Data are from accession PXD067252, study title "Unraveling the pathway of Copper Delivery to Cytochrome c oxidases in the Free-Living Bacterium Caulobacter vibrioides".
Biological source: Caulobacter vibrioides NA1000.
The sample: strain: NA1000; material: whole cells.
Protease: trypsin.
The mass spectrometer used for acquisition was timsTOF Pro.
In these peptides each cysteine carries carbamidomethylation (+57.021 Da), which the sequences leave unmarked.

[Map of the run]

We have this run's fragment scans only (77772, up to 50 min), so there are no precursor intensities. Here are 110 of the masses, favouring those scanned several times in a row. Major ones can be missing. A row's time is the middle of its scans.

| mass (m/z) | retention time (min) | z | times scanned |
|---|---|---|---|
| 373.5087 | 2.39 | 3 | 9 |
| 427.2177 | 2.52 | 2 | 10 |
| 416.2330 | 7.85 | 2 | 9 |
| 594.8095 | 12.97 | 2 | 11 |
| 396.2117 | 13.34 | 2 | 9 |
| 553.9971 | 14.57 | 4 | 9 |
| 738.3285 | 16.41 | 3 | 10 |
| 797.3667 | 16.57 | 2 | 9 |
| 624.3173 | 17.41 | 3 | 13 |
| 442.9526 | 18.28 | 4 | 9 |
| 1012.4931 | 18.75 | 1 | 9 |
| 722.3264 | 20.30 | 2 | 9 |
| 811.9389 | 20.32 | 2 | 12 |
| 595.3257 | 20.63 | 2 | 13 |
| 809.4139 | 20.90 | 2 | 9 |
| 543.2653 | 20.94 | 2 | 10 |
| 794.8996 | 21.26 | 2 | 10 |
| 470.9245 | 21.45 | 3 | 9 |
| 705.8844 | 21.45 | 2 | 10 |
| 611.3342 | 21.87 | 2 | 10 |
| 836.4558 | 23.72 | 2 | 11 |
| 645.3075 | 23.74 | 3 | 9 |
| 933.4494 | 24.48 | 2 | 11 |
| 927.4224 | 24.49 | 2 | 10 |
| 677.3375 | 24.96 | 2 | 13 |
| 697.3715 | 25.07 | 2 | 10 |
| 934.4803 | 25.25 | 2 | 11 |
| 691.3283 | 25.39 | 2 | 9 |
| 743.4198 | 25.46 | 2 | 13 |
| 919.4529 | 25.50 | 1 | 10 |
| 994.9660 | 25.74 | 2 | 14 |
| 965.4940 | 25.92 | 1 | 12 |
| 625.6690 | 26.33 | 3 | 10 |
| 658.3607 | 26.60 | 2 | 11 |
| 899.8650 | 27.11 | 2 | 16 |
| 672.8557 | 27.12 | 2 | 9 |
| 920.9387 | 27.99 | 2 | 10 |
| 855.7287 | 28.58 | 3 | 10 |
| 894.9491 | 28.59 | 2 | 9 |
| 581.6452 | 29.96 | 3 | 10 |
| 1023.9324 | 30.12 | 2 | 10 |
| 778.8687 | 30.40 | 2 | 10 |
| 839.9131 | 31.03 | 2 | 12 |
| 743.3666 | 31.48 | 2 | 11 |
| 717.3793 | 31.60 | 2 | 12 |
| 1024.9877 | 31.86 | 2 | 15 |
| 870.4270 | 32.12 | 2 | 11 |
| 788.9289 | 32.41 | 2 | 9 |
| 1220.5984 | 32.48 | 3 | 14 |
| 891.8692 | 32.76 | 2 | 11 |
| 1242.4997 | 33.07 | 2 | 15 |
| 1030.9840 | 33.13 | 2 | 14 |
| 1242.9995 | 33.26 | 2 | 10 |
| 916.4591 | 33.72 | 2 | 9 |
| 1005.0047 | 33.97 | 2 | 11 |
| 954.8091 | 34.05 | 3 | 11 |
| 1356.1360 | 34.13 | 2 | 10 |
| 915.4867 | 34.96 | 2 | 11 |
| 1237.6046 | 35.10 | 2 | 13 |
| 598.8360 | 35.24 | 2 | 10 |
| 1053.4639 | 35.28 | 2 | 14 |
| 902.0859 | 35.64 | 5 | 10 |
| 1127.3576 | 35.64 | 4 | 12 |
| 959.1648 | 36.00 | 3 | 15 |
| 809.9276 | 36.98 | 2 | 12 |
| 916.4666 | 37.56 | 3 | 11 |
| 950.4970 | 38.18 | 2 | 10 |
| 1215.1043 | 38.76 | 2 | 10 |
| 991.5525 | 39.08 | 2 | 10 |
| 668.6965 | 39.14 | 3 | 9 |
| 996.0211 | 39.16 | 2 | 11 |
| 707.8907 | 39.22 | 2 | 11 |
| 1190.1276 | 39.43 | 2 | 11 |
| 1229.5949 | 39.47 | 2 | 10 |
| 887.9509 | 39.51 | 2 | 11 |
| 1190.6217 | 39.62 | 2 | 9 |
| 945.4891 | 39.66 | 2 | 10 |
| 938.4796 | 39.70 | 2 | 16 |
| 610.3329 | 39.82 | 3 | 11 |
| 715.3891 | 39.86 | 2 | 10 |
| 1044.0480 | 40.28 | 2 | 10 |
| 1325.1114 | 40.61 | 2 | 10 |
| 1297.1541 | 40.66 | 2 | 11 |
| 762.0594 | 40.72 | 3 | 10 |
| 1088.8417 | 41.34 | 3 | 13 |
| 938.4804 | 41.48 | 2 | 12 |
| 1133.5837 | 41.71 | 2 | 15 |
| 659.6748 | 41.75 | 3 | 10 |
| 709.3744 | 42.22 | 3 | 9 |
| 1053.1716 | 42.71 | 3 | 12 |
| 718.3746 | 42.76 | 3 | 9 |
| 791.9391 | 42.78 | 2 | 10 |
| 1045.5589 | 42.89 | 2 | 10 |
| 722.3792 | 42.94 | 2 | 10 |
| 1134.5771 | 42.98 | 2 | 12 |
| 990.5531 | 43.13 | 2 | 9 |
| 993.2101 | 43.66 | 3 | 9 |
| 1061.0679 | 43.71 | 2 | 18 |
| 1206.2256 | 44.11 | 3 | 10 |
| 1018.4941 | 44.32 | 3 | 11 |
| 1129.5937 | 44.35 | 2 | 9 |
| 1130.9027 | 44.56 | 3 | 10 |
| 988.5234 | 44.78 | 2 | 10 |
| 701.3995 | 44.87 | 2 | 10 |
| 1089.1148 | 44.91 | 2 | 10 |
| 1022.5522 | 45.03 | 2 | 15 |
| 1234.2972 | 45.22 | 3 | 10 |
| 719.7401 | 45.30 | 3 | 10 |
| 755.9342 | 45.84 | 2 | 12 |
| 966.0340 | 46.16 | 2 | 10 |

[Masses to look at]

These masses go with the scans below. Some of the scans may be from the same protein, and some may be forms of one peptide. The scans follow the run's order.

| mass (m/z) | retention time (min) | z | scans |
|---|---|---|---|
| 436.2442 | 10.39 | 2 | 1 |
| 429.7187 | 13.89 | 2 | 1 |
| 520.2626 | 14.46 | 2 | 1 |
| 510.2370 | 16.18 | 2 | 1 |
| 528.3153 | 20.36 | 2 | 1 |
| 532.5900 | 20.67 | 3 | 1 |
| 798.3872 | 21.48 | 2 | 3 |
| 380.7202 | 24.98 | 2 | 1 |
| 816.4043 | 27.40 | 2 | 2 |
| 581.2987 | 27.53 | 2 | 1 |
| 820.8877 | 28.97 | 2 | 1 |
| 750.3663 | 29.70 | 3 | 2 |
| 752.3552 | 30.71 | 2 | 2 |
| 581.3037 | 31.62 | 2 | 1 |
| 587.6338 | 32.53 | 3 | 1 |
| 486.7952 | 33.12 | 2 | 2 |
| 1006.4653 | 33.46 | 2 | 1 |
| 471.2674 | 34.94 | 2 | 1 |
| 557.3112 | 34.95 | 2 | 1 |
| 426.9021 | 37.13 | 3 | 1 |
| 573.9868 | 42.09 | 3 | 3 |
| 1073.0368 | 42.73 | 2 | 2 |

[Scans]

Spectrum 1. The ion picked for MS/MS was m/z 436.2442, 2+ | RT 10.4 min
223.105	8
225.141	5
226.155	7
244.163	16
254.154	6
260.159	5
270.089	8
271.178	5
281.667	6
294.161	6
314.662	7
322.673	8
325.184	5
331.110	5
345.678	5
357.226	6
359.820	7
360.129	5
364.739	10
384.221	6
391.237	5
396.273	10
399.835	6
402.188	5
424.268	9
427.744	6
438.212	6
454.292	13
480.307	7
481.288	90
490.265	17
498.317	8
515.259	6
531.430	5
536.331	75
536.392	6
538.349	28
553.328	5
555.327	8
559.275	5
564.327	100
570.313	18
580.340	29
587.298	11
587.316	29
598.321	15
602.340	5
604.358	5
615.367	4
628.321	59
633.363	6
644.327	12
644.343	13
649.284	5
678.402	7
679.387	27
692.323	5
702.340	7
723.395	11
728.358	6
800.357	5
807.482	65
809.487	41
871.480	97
Assigned peaks: 244.163: y2 | 644.343: y6 | 322.673: y6++ | 424.268: b4 | 481.288: b5 | 628.321: b6 | 314.662: b6++ | 226.155: y2-H2O | 384.221: y4-CH4SO | 580.340: y6-CH4SO | 396.273: a4 | 871.480: precursor
Top hit: ARPVGM[Oxidation]PK (prob. 95%)
Source protein: NAD/NADH-dependent eicosanoid dehydrogenase (CCNA_02095, A0A0H3C864)

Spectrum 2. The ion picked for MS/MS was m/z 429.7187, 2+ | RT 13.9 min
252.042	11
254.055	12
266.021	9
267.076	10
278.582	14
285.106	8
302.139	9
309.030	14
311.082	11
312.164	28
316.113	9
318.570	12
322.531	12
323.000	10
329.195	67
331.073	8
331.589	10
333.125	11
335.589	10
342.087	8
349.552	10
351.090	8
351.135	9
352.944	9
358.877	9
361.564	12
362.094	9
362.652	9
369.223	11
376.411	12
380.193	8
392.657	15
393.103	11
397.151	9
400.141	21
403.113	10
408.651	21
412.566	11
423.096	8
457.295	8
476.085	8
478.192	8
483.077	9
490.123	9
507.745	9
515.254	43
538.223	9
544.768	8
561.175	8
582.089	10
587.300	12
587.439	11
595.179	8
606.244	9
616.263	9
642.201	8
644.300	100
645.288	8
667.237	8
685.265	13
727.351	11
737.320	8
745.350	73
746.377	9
Assigned peaks: 329.195: y3 | 515.254: y5 | 644.300: y6 | 745.350: y7 | 312.164: y3-NH3 | 727.351: y7-H2O | 316.113: int EGE
Top hit: LTEGEPGR (prob. 99%)
Source protein: Translocation and assembly module subunit TamA (CCNA_01675, A0A0H3C7Z3)

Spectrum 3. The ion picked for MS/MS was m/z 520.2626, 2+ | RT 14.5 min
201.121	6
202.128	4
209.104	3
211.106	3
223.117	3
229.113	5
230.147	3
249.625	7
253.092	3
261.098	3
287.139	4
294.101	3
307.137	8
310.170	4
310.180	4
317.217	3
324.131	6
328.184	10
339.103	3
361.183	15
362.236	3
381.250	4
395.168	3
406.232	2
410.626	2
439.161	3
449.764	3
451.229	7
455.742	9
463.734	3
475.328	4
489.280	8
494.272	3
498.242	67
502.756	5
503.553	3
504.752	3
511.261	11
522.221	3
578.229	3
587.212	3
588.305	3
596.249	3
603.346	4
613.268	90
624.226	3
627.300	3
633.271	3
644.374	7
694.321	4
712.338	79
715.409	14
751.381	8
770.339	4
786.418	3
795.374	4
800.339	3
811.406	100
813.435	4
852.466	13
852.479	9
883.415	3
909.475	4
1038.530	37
Assigned peaks: 361.183: y3 | 498.242: y4 | 249.625: y4++ | 613.268: y5 | 307.137: y5++ | 712.338: y6 | 811.406: y7 | 455.742: y8++ | 328.184: b3 | 694.321: y6-H2O | 211.106: b2-H2O | 310.180: b3-H2O | 201.121: a2 | 511.261: precursor-H2O++ | 209.104: int HA | 253.092: int DH | 324.131: int DHA | 451.229: int VVDH
Top hit: EVVVDHADR (prob. 99%)
Source protein: Translocation and assembly module subunit TamA (CCNA_01675, A0A0H3C7Z3)

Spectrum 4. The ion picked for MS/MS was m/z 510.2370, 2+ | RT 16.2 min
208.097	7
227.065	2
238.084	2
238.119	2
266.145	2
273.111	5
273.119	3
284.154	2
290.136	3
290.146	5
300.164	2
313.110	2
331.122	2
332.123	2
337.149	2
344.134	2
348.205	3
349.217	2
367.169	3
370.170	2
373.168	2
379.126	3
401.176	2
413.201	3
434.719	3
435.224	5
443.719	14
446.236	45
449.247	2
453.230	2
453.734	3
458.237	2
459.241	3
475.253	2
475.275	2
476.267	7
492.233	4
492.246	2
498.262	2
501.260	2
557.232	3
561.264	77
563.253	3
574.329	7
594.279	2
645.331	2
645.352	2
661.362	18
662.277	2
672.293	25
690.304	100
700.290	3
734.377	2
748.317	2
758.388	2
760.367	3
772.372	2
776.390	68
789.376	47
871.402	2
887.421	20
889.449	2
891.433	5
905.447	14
Assigned peaks: 290.146: y2 | 446.236: y4 | 561.264: y5 | 690.304: y6 | 789.376: y7 | 273.119: y2-NH3 | 672.293: y6-H2O
Top hit: ETVEDGVDR (prob. 99%)
Source protein: NAD/NADH-dependent eicosanoid dehydrogenase (CCNA_02095, A0A0H3C864)

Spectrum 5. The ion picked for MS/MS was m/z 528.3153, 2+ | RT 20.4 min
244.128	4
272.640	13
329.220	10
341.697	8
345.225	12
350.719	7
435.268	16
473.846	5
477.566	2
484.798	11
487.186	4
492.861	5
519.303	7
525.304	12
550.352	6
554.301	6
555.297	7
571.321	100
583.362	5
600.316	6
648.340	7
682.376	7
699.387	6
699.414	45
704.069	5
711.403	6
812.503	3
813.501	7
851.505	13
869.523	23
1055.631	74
Assigned peaks: 345.225: y3 | 571.321: y5 | 699.414: y6 | 812.503: y7 | 869.523: y8 | 435.268: y8++ | 484.798: y9++ | 244.128: b3 | 711.403: b7 | 554.301: y5-NH3 | 341.697: y6-NH3++ | 851.505: y8-H2O | 519.303: precursor-H2O++
Top hit: SVGIKPEAVR (prob. 99%)
Source protein: 3-hydroxy-3-methylglutaryl CoA synthase (CCNA_01498, A0A0H3C882)

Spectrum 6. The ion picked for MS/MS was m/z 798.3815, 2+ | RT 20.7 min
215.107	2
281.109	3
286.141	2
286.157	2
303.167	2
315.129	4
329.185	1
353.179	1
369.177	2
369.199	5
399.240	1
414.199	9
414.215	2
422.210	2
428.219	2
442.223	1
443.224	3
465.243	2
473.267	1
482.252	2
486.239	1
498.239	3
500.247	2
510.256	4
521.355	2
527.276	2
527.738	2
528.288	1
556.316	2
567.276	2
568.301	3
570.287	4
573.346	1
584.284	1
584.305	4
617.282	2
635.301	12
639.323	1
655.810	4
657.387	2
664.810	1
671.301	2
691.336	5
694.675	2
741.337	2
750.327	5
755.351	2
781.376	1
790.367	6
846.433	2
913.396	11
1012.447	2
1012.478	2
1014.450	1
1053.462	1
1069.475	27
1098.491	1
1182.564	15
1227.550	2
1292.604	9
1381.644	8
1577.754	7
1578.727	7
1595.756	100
Assigned peaks: 369.199: y3 | 498.239: y4 | 635.301: y5 | 750.327: y6 | 913.396: y7 | 1012.447: y8 | 1069.475: y9 | 1182.564: y10 | 655.810: y11++ | 1381.644: y12 | 691.336: y12++ | 286.141: b3 | 414.199: b4 | 527.276: b5 | 584.305: b6 | 846.433: b8 | 1227.550: b11 | 617.282: y5-H2O | 1292.604: y11-H2O | 510.256: b5-NH3 | 567.276: b6-NH3 | 1595.756: precursor | 315.129: int DAQ
Top hit: VDAQIGVYDHEHGR (prob. 99%)
Source protein: 7,8-dihydroneopterin aldolase (CCNA_00421, A0A0H3C4M3)

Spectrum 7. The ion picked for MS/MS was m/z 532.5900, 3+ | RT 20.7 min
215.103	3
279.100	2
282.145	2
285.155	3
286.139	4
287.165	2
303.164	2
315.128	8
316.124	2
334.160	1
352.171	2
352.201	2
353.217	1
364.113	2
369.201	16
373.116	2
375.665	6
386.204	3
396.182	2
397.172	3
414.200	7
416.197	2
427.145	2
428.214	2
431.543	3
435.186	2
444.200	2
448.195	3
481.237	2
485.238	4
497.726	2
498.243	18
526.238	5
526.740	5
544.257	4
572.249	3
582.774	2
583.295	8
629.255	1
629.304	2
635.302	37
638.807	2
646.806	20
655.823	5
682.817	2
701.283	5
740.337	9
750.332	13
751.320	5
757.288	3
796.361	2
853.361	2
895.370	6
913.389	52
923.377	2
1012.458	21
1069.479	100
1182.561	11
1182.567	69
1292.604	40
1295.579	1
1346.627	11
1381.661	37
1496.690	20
Same neutral mass as scan 6, in a different charge state and at about the same time. Recurring here: scan 6's y5, y6, y7, y8, y9, y10, y11++ and y12.
Assigned peaks: 369.201: y3 | 498.243: y4 | 635.302: y5 | 750.332: y6 | 375.665: y6++ | 913.389: y7 | 1012.458: y8 | 1069.479: y9 | 1182.567: y10 | 655.823: y11++ | 1381.661: y12 | 1496.690: y13 | 215.103: b2 | 286.139: b3 | 414.200: b4 | 682.817: b12++ | 352.171: y3-NH3 | 895.370: y7-H2O | 448.195: y7-H2O++ | 497.726: y8-H2O++ | 526.238: y9-H2O++ | 526.740: y9-NH3++ | 582.774: y10-H2O++ | 1292.604: y11-H2O | 646.806: y11-H2O++ | 740.337: y13-NH3++ | 396.182: b4-H2O | 397.172: b4-NH3 | 1346.627: b12-H2O | 386.204: a4 | 279.100: int YD | 315.128: int DAQ | 428.214: int DAQI | 435.186: int GVYD
Top hit: VDAQIGVYDHEHGR (prob. 99%)
Source protein: 7,8-dihydroneopterin aldolase (CCNA_00421, A0A0H3C4M3)

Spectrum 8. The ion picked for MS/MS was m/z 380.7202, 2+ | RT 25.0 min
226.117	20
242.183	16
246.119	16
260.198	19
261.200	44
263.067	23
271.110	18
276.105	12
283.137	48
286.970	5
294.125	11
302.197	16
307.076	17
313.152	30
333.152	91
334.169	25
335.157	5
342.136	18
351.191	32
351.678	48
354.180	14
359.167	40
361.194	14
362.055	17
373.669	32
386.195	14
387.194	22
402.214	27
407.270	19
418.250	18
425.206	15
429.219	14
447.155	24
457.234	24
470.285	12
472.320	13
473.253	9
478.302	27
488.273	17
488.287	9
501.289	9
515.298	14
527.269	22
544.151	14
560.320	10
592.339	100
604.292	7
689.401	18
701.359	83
Assigned peaks: 260.198: y2 | 407.270: y3 | 478.302: y4 | 592.339: y5 | 689.401: y6 | 283.137: b3 | 354.180: b4
Top hit: APNAFLK (prob. 99%)
Source protein: NAD/NADH-dependent eicosanoid dehydrogenase (CCNA_02095, A0A0H3C864)

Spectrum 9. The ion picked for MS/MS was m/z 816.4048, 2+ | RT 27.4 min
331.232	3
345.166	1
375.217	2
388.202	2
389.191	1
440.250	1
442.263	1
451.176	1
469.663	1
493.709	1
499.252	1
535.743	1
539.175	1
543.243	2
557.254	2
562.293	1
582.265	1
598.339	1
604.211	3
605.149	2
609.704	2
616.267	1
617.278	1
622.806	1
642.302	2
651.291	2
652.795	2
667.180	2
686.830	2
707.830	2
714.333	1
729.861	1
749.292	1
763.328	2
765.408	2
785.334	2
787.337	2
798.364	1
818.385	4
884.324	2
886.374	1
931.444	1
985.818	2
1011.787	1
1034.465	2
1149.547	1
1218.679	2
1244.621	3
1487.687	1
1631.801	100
Assigned peaks: 331.232: y3 | 818.385: y8 | 1034.465: y10 | 1244.621: y12 | 622.806: y12++ | 686.830: y14++ | 388.202: b4 | 598.339: b6 | 651.291: b13++ | 707.830: b14++ | 442.263: y4-H2O | 1631.801: precursor
Top hit: KMGAPLTDDGADEIAK (prob. 90%)
Source protein: Holliday junction branch migration complex subunit RuvB (ruvB, B8H454)

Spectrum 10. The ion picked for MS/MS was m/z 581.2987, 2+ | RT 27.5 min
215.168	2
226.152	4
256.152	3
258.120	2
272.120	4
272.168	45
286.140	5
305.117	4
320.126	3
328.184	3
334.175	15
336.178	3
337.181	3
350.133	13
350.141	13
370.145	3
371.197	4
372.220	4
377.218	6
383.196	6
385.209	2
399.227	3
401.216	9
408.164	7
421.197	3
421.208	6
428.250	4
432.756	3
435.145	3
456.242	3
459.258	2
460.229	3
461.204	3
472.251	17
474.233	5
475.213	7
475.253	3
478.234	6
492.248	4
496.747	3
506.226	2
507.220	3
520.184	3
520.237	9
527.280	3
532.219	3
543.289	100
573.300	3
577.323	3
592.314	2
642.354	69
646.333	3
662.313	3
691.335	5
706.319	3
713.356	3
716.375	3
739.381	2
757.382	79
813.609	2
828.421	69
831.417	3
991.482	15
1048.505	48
Assigned peaks: 272.168: y2 | 401.216: y3 | 472.251: y4 | 543.289: y5 | 642.354: y6 | 757.382: y7 | 828.421: y8 | 991.482: y9 | 1048.505: y10 | 334.175: b3 | 520.237: b5 | 739.381: y7-H2O | 492.248: a5 | 286.140: int ADV | 350.133: int YAD
Top hit: LGYADVAAEPR (prob. 99%)
Source protein: Translocation and assembly module subunit TamA (CCNA_01675, A0A0H3C7Z3)

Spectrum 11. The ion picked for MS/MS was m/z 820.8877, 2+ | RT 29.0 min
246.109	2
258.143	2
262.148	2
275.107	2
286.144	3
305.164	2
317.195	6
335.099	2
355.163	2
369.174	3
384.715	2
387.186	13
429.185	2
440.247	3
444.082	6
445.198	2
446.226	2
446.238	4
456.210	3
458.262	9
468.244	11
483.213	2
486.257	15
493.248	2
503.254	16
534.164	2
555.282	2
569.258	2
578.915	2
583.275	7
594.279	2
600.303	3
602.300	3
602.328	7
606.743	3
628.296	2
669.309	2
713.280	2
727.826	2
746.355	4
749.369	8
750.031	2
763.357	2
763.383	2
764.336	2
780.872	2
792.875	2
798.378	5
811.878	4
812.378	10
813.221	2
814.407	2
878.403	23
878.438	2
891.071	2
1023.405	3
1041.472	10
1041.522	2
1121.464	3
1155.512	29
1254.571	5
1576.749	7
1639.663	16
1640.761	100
Assigned peaks: 317.195: y3 | 446.238: y4 | 503.254: y5 | 602.328: y6 | 749.369: y7 | 878.403: y8 | 1041.472: y9 | 1155.512: y10 | 1254.571: y11 | 764.336: y14++ | 286.144: b3 | 387.186: b4 | 486.257: b5 | 600.303: b6 | 763.357: b7 | 814.407: y8-CH4SO | 569.258: y10-H2O++ | 669.309: y12-H2O++ | 369.174: b4-H2O | 468.244: b5-H2O | 583.275: b6-NH3 | 1121.464: b10-NH3 | 258.143: a3 | 458.262: a5 | 811.878: precursor-H2O++ | 812.378: precursor-NH3++ | 1640.761: precursor
Top hit: LGDTVNYEM[Oxidation]VGEAAR (prob. 99%)
Source protein: 7,8-dihydroneopterin aldolase (CCNA_00421, A0A0H3C4M3)

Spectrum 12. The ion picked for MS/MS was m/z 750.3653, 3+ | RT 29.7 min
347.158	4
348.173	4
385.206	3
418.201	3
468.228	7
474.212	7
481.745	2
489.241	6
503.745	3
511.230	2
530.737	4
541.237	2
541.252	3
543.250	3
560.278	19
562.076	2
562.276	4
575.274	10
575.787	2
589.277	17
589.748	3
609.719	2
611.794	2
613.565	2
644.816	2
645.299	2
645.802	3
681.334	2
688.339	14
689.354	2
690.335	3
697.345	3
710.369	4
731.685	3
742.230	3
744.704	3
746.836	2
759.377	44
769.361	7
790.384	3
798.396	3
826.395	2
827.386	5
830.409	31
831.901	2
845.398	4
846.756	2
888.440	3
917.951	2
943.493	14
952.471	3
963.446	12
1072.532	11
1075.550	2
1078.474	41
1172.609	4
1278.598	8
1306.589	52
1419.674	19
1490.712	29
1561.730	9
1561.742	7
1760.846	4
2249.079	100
Assigned peaks: no assignments
Top hit: unidentified

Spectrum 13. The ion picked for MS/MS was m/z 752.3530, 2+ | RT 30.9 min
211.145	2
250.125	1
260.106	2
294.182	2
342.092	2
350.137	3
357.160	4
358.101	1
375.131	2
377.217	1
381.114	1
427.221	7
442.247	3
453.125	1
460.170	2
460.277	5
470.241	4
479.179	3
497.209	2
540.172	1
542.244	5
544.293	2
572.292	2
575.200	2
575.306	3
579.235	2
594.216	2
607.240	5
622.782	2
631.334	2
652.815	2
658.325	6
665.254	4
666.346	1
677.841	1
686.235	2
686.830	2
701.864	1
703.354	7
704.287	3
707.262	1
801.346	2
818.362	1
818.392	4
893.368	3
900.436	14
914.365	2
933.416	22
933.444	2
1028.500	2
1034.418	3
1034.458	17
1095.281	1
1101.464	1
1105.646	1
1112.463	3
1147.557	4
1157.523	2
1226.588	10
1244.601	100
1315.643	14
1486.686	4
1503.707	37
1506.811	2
Against scan 9, the neutral mass is about 128.10 Da lighter. The peaks in common include scan 9's y8, y10, y12 and y14++. Moved by the same mass: scan 9's b4 to 260.106 (b3 here), b6 to 470.241 (b5 here).
Assigned peaks: 460.277: y4 | 575.306: y5 | 703.354: y7 | 818.392: y8 | 933.416: y9 | 1034.458: y10 | 1147.557: y11 | 1244.601: y12 | 1315.643: y13 | 658.325: y13++ | 686.830: y14++ | 260.106: b3 | 357.160: b4 | 470.241: b5 | 801.346: b8 | 1226.588: y12-H2O | 677.841: y14-H2O++ | 442.247: a5 | 1503.707: precursor | 211.145: int PL | 427.221: int PLTD | 542.244: int PLTDD
Top hit: MGAPLTDDGADEIAK (prob. 99%)
Source protein: Holliday junction branch migration complex subunit RuvB (ruvB, B8H454)

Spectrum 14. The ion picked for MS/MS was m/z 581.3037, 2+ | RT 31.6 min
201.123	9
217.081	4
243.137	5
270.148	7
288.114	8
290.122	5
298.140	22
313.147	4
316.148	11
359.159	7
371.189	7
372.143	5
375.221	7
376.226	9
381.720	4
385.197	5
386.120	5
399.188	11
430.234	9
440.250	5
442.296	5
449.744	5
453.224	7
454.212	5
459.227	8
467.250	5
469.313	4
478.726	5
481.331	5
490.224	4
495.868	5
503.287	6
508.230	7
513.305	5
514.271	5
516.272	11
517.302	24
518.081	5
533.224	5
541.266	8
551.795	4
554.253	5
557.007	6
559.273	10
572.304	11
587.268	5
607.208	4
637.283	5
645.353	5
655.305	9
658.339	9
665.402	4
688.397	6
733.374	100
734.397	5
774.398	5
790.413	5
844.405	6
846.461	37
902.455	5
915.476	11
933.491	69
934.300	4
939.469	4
Assigned peaks: 375.221: y3 | 517.302: y5 | 733.374: y7 | 846.461: y8 | 933.491: y9 | 467.250: y9++ | 316.148: b3 | 516.272: b5 | 915.476: y9-H2O | 298.140: b3-H2O | 201.123: a2 | 572.304: precursor-H2O++ | 217.081: int SE | 359.159: int SEAA
Top hit: DLSLSEAAVEK (prob. 99%)
Source protein: RNA polymerase ECF-type sigma factor (CCNA_01187, A0A0H3C5W0)

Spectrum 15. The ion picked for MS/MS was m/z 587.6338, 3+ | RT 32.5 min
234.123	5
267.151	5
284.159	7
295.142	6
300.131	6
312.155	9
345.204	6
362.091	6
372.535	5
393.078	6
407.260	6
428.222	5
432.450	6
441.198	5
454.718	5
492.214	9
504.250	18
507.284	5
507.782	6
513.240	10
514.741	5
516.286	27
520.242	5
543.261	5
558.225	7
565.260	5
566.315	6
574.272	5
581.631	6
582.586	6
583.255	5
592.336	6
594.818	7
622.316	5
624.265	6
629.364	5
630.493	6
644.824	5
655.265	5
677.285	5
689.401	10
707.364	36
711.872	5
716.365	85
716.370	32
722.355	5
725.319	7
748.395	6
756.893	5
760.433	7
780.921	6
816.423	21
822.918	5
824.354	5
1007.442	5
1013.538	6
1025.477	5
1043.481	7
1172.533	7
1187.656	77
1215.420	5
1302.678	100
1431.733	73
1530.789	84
Relative to scan 4, the neutral mass is about 741.42 Da heavier. Moved by the same mass: scan 4's y4 to 1187.656 (y11 here), y5 to 1302.678 (y12 here), y6 to 1431.733 (y13 here), y7 to 1530.789 (y14 here).
Assigned peaks: 407.260: y3 | 592.336: y5 | 689.401: y6 | 345.204: y6++ | 760.433: y7 | 516.286: y9++ | 1187.656: y11 | 1302.678: y12 | 1431.733: y13 | 716.365: y13++ | 1530.789: y14 | 816.423: y15++ | 1013.538: y9-H2O | 507.284: y9-H2O++ | 507.782: y9-NH3++ | 707.364: y13-H2O++ | 756.893: y14-H2O++ | 312.155: b3-H2O | 441.198: b4-H2O | 581.631: precursor-H2O+++ | 428.222: int GVDR
Top hit: ETVEDGVDRAPNAFLK (prob. 99%)
Source protein: NAD/NADH-dependent eicosanoid dehydrogenase (CCNA_02095, A0A0H3C864)

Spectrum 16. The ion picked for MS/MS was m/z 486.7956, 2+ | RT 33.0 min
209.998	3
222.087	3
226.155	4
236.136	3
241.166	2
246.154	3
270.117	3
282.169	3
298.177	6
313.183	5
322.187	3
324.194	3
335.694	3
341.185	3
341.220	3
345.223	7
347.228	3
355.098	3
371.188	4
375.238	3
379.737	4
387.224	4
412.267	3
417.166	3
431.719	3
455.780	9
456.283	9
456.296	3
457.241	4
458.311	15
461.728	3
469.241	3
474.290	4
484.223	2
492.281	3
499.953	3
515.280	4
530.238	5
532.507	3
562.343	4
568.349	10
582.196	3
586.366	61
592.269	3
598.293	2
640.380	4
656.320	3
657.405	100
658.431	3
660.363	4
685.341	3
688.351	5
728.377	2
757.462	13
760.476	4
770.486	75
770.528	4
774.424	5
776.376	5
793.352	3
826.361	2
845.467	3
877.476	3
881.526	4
Assigned peaks: 246.154: y2 | 345.223: y3 | 458.311: y4 | 586.366: y5 | 657.405: y6 | 770.486: y7 | 387.224: b4 | 515.280: b5 | 640.380: y6-NH3 | 298.177: b3-H2O | 341.220: int QIV
Top hit: TTLAQIVAR (prob. 99%)
Source protein: Holliday junction branch migration complex subunit RuvB (ruvB, B8H454)

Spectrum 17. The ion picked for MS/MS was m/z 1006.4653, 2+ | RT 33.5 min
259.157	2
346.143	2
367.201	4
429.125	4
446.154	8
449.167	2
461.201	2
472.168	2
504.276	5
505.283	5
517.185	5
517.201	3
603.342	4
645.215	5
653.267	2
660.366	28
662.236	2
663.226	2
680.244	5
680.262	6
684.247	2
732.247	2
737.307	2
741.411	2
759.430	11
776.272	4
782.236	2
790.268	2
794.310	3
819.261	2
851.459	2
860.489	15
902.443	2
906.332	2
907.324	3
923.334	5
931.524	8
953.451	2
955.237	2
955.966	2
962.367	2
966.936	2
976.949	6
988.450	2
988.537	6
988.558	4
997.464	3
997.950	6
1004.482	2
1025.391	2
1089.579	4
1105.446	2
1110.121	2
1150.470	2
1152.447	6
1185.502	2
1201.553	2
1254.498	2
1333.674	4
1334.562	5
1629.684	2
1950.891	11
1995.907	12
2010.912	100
Assigned peaks: 504.276: y4 | 603.342: y5 | 660.366: y6 | 759.430: y7 | 860.489: y8 | 931.524: y9 | 988.537: y10 | 1089.579: y11 | 446.154: b4 | 517.185: b5 | 680.244: b6 | 794.310: b7 | 923.334: b8 | 1152.447: b11 | 741.411: y7-H2O | 429.125: b4-NH3 | 662.236: b6-H2O | 663.226: b6-NH3 | 776.272: b7-H2O | 1334.562: b13-H2O | 997.464: precursor-H2O++ | 997.950: precursor-NH3++
Top hit: NDTDAYNETGATVGVDLTR (prob. 99%)
Source protein: Translocation and assembly module subunit TamA (CCNA_01675, A0A0H3C7Z3)

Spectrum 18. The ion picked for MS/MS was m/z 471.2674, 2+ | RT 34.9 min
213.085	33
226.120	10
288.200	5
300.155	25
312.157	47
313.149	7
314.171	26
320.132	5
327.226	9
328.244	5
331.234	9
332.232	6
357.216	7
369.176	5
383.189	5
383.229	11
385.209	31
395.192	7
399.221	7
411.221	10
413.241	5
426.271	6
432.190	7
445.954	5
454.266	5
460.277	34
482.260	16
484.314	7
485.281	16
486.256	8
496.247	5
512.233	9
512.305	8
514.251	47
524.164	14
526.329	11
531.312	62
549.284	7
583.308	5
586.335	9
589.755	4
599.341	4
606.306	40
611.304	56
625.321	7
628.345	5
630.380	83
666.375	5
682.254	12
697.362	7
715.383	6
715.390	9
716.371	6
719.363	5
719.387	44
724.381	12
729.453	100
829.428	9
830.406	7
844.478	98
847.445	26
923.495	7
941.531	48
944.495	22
Assigned peaks: 331.234: y3 | 460.277: y4 | 531.312: y5 | 630.380: y6 | 729.453: y7 | 844.478: y8 | 213.085: b2 | 312.157: b3 | 411.221: b4 | 482.260: b5 | 611.304: b6 | 724.381: b7 | 383.229: a4 | 454.266: a5 | 583.308: a6 | 941.531: precursor | 300.155: int VAE | 314.171: int DVV | 385.209: int DVVA | 399.221: int VVAE | 413.241: int VAEL
Top hit: PDVVAELAK (prob. 99%)
Source protein: NAD/NADH-dependent eicosanoid dehydrogenase (CCNA_02095, A0A0H3C864)

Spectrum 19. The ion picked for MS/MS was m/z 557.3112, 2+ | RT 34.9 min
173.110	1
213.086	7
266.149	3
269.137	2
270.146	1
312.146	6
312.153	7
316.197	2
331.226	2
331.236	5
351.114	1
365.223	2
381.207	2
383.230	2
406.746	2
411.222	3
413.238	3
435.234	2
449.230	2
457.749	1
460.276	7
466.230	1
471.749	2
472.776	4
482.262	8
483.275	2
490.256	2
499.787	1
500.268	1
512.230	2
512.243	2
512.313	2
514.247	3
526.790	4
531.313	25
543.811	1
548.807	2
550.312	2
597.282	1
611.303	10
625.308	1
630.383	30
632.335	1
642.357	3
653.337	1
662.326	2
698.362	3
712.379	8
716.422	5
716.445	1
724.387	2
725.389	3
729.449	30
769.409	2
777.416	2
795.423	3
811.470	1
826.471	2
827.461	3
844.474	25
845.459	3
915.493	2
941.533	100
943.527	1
Relative to scan 18, the neutral mass is about 172.09 Da heavier. The peaks in common include that scan's y3, y4, y5, y6, y7 and y8.
Assigned peaks: 331.236: y3 | 460.276: y4 | 531.313: y5 | 630.383: y6 | 729.449: y7 | 365.223: y7++ | 844.474: y8 | 941.533: y9 | 270.146: b3 | 826.471: y8-H2O | 827.461: y8-NH3 | 466.230: b5-H2O | 548.807: precursor-NH3++ | 213.086: int PD | 312.153: int PDV | 411.222: int PDVV | 413.238: int VAEL | 482.262: int PDVVA | 611.303: int PDVVAE
Top hit: ATPDVVAELAK (prob. 99%)
Source protein: NAD/NADH-dependent eicosanoid dehydrogenase (CCNA_02095, A0A0H3C864)

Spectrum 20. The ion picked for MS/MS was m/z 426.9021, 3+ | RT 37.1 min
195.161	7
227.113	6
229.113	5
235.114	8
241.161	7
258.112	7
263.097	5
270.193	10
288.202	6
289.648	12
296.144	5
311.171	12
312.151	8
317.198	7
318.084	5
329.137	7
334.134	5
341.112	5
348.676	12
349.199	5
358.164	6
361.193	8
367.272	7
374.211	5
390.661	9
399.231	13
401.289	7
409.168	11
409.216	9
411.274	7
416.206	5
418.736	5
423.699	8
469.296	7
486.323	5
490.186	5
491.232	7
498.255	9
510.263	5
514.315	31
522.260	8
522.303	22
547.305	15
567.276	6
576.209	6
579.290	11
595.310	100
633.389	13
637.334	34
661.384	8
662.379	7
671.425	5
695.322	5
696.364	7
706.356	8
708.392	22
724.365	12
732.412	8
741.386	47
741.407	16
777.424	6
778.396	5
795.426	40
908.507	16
Assigned peaks: 361.193: y2 | 498.255: y3 | 595.310: y4 | 708.392: y5 | 795.426: y6 | 908.507: y7 | 289.648: y4-NH3++ | 778.396: y6-NH3
Top hit: LGAEISLPHWR (prob. 99%)
Source protein: Translocation and assembly module subunit TamA (CCNA_01675, A0A0H3C7Z3)

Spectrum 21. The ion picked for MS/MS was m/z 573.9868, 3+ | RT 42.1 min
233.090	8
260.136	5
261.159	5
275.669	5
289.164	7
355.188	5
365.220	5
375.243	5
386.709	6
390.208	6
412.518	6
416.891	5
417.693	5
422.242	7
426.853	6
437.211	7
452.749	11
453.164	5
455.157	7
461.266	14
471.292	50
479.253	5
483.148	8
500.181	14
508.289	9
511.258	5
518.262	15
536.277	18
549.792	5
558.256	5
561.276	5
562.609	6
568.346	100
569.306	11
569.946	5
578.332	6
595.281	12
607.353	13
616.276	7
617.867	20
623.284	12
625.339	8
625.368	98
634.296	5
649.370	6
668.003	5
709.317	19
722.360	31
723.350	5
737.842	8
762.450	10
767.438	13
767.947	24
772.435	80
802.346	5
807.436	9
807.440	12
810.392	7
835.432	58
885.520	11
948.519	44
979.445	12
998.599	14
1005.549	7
Assigned peaks: 471.292: y5 | 568.346: y6 | 625.368: y7 | 772.435: y8 | 885.520: y9 | 998.599: y10 | 617.867: y12++ | 767.438: y15++ | 623.284: b6 | 722.360: b7 | 835.432: b8 | 948.519: b9 | 625.339: b12++ | 595.281: a6 | 807.436: a8 | 261.159: int LF | 365.220: int PPGL | 422.242: int PPGLG | 437.211: int ALDH
Top hit: GEALDHVLLFGPPGLGK (prob. 99%)
Source protein: Holliday junction branch migration complex subunit RuvB (ruvB, B8H454)

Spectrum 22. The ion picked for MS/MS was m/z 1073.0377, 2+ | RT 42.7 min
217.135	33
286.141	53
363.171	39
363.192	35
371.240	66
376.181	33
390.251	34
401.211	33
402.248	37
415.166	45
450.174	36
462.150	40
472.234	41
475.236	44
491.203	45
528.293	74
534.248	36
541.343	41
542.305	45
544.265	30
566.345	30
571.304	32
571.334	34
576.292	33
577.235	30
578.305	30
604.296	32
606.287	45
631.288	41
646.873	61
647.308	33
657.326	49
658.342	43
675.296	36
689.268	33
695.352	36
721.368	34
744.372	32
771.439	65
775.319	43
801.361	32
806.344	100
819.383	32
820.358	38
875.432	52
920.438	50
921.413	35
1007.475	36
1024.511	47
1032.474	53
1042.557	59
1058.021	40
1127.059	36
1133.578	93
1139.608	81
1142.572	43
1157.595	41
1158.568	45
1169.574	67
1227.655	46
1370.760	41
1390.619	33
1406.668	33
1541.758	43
Assigned peaks: 371.240: y3 | 541.343: y5 | 771.439: y7 | 1042.557: y10 | 1139.608: y11 | 1541.758: y15 | 491.203: b4 | 820.358: b7 | 1007.475: y19-H2O++ | 217.135: a2
Top hit: IMMDITDVSPGDVETGLPVR (prob. 90%)
Source protein: 3-hydroxy-3-methylglutaryl CoA synthase (CCNA_01498, A0A0H3C882)

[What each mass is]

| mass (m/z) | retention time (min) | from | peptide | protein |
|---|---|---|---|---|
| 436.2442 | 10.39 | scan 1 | ARPVGM[Oxidation]PK | NAD/NADH-dependent eicosanoid dehydrogenase (A0A0H3C864) |
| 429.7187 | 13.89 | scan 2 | LTEGEPGR | Translocation and assembly module subunit TamA (A0A0H3C7Z3) |
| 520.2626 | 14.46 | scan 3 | EVVVDHADR | Translocation and assembly module subunit TamA (A0A0H3C7Z3) |
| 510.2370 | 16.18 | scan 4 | ETVEDGVDR | NAD/NADH-dependent eicosanoid dehydrogenase (A0A0H3C864) |
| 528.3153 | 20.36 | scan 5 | SVGIKPEAVR | 3-hydroxy-3-methylglutaryl CoA synthase (A0A0H3C882) |
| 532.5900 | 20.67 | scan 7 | VDAQIGVYDHEHGR | 7,8-dihydroneopterin aldolase (A0A0H3C4M3) |
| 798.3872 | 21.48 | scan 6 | VDAQIGVYDHEHGR | 7,8-dihydroneopterin aldolase (A0A0H3C4M3) |
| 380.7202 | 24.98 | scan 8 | APNAFLK | NAD/NADH-dependent eicosanoid dehydrogenase (A0A0H3C864) |
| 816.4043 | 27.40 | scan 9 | KMGAPLTDDGADEIAK | ruvB |
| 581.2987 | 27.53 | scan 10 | LGYADVAAEPR | Translocation and assembly module subunit TamA (A0A0H3C7Z3) |
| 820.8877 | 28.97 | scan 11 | LGDTVNYEM[Oxidation]VGEAAR | 7,8-dihydroneopterin aldolase (A0A0H3C4M3) |
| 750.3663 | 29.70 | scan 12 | unlabelled | - |
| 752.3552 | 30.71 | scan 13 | MGAPLTDDGADEIAK | ruvB |
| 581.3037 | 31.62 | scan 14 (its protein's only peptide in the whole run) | DLSLSEAAVEK | RNA polymerase ECF-type sigma factor (A0A0H3C5W0) (rests on one peptide) |
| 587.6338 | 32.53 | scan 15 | ETVEDGVDRAPNAFLK | NAD/NADH-dependent eicosanoid dehydrogenase (A0A0H3C864) |
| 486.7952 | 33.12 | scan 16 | TTLAQIVAR | ruvB |
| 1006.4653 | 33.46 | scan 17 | NDTDAYNETGATVGVDLTR | Translocation and assembly module subunit TamA (A0A0H3C7Z3) |
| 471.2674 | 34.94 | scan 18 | PDVVAELAK | NAD/NADH-dependent eicosanoid dehydrogenase (A0A0H3C864) |
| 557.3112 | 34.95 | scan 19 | ATPDVVAELAK | NAD/NADH-dependent eicosanoid dehydrogenase (A0A0H3C864) |
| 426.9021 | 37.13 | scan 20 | LGAEISLPHWR | Translocation and assembly module subunit TamA (A0A0H3C7Z3) |
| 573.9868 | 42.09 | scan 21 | GEALDHVLLFGPPGLGK | ruvB |
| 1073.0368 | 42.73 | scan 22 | IMMDITDVSPGDVETGLPVR | 3-hydroxy-3-methylglutaryl CoA synthase (A0A0H3C882) |

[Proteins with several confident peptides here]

- Scans 1, 4, 8, 15, 18 and 19: 6 peptides of NAD/NADH-dependent eicosanoid dehydrogenase (CCNA_02095, A0A0H3C864). These scans cover residues 11-18, 207-217 and 311-326 of its 341 residues.
- Scans 2, 3, 10, 17 and 20: 5 peptides of Translocation and assembly module subunit TamA (CCNA_01675, A0A0H3C7Z3). These scans cover residues 134-141, 159-178, 316-326 and 341-359 of its 594 residues.
- Scans 5 and 22: 2 peptides of 3-hydroxy-3-methylglutaryl CoA synthase (CCNA_01498, A0A0H3C882). These scans cover residues 241-250 and 432-451 of its 488 residues.
- Scans 6, 7 and 11: 2 peptides of 7,8-dihydroneopterin aldolase (CCNA_00421, A0A0H3C4M3). These scans cover residues 30-43 and 63-77 of its 134 residues.
- Scans 9, 13, 16 and 21: 4 peptides of Holliday junction branch migration complex subunit RuvB (ruvB, B8H454). These scans cover residues 50-75 and 197-212 of its 346 residues.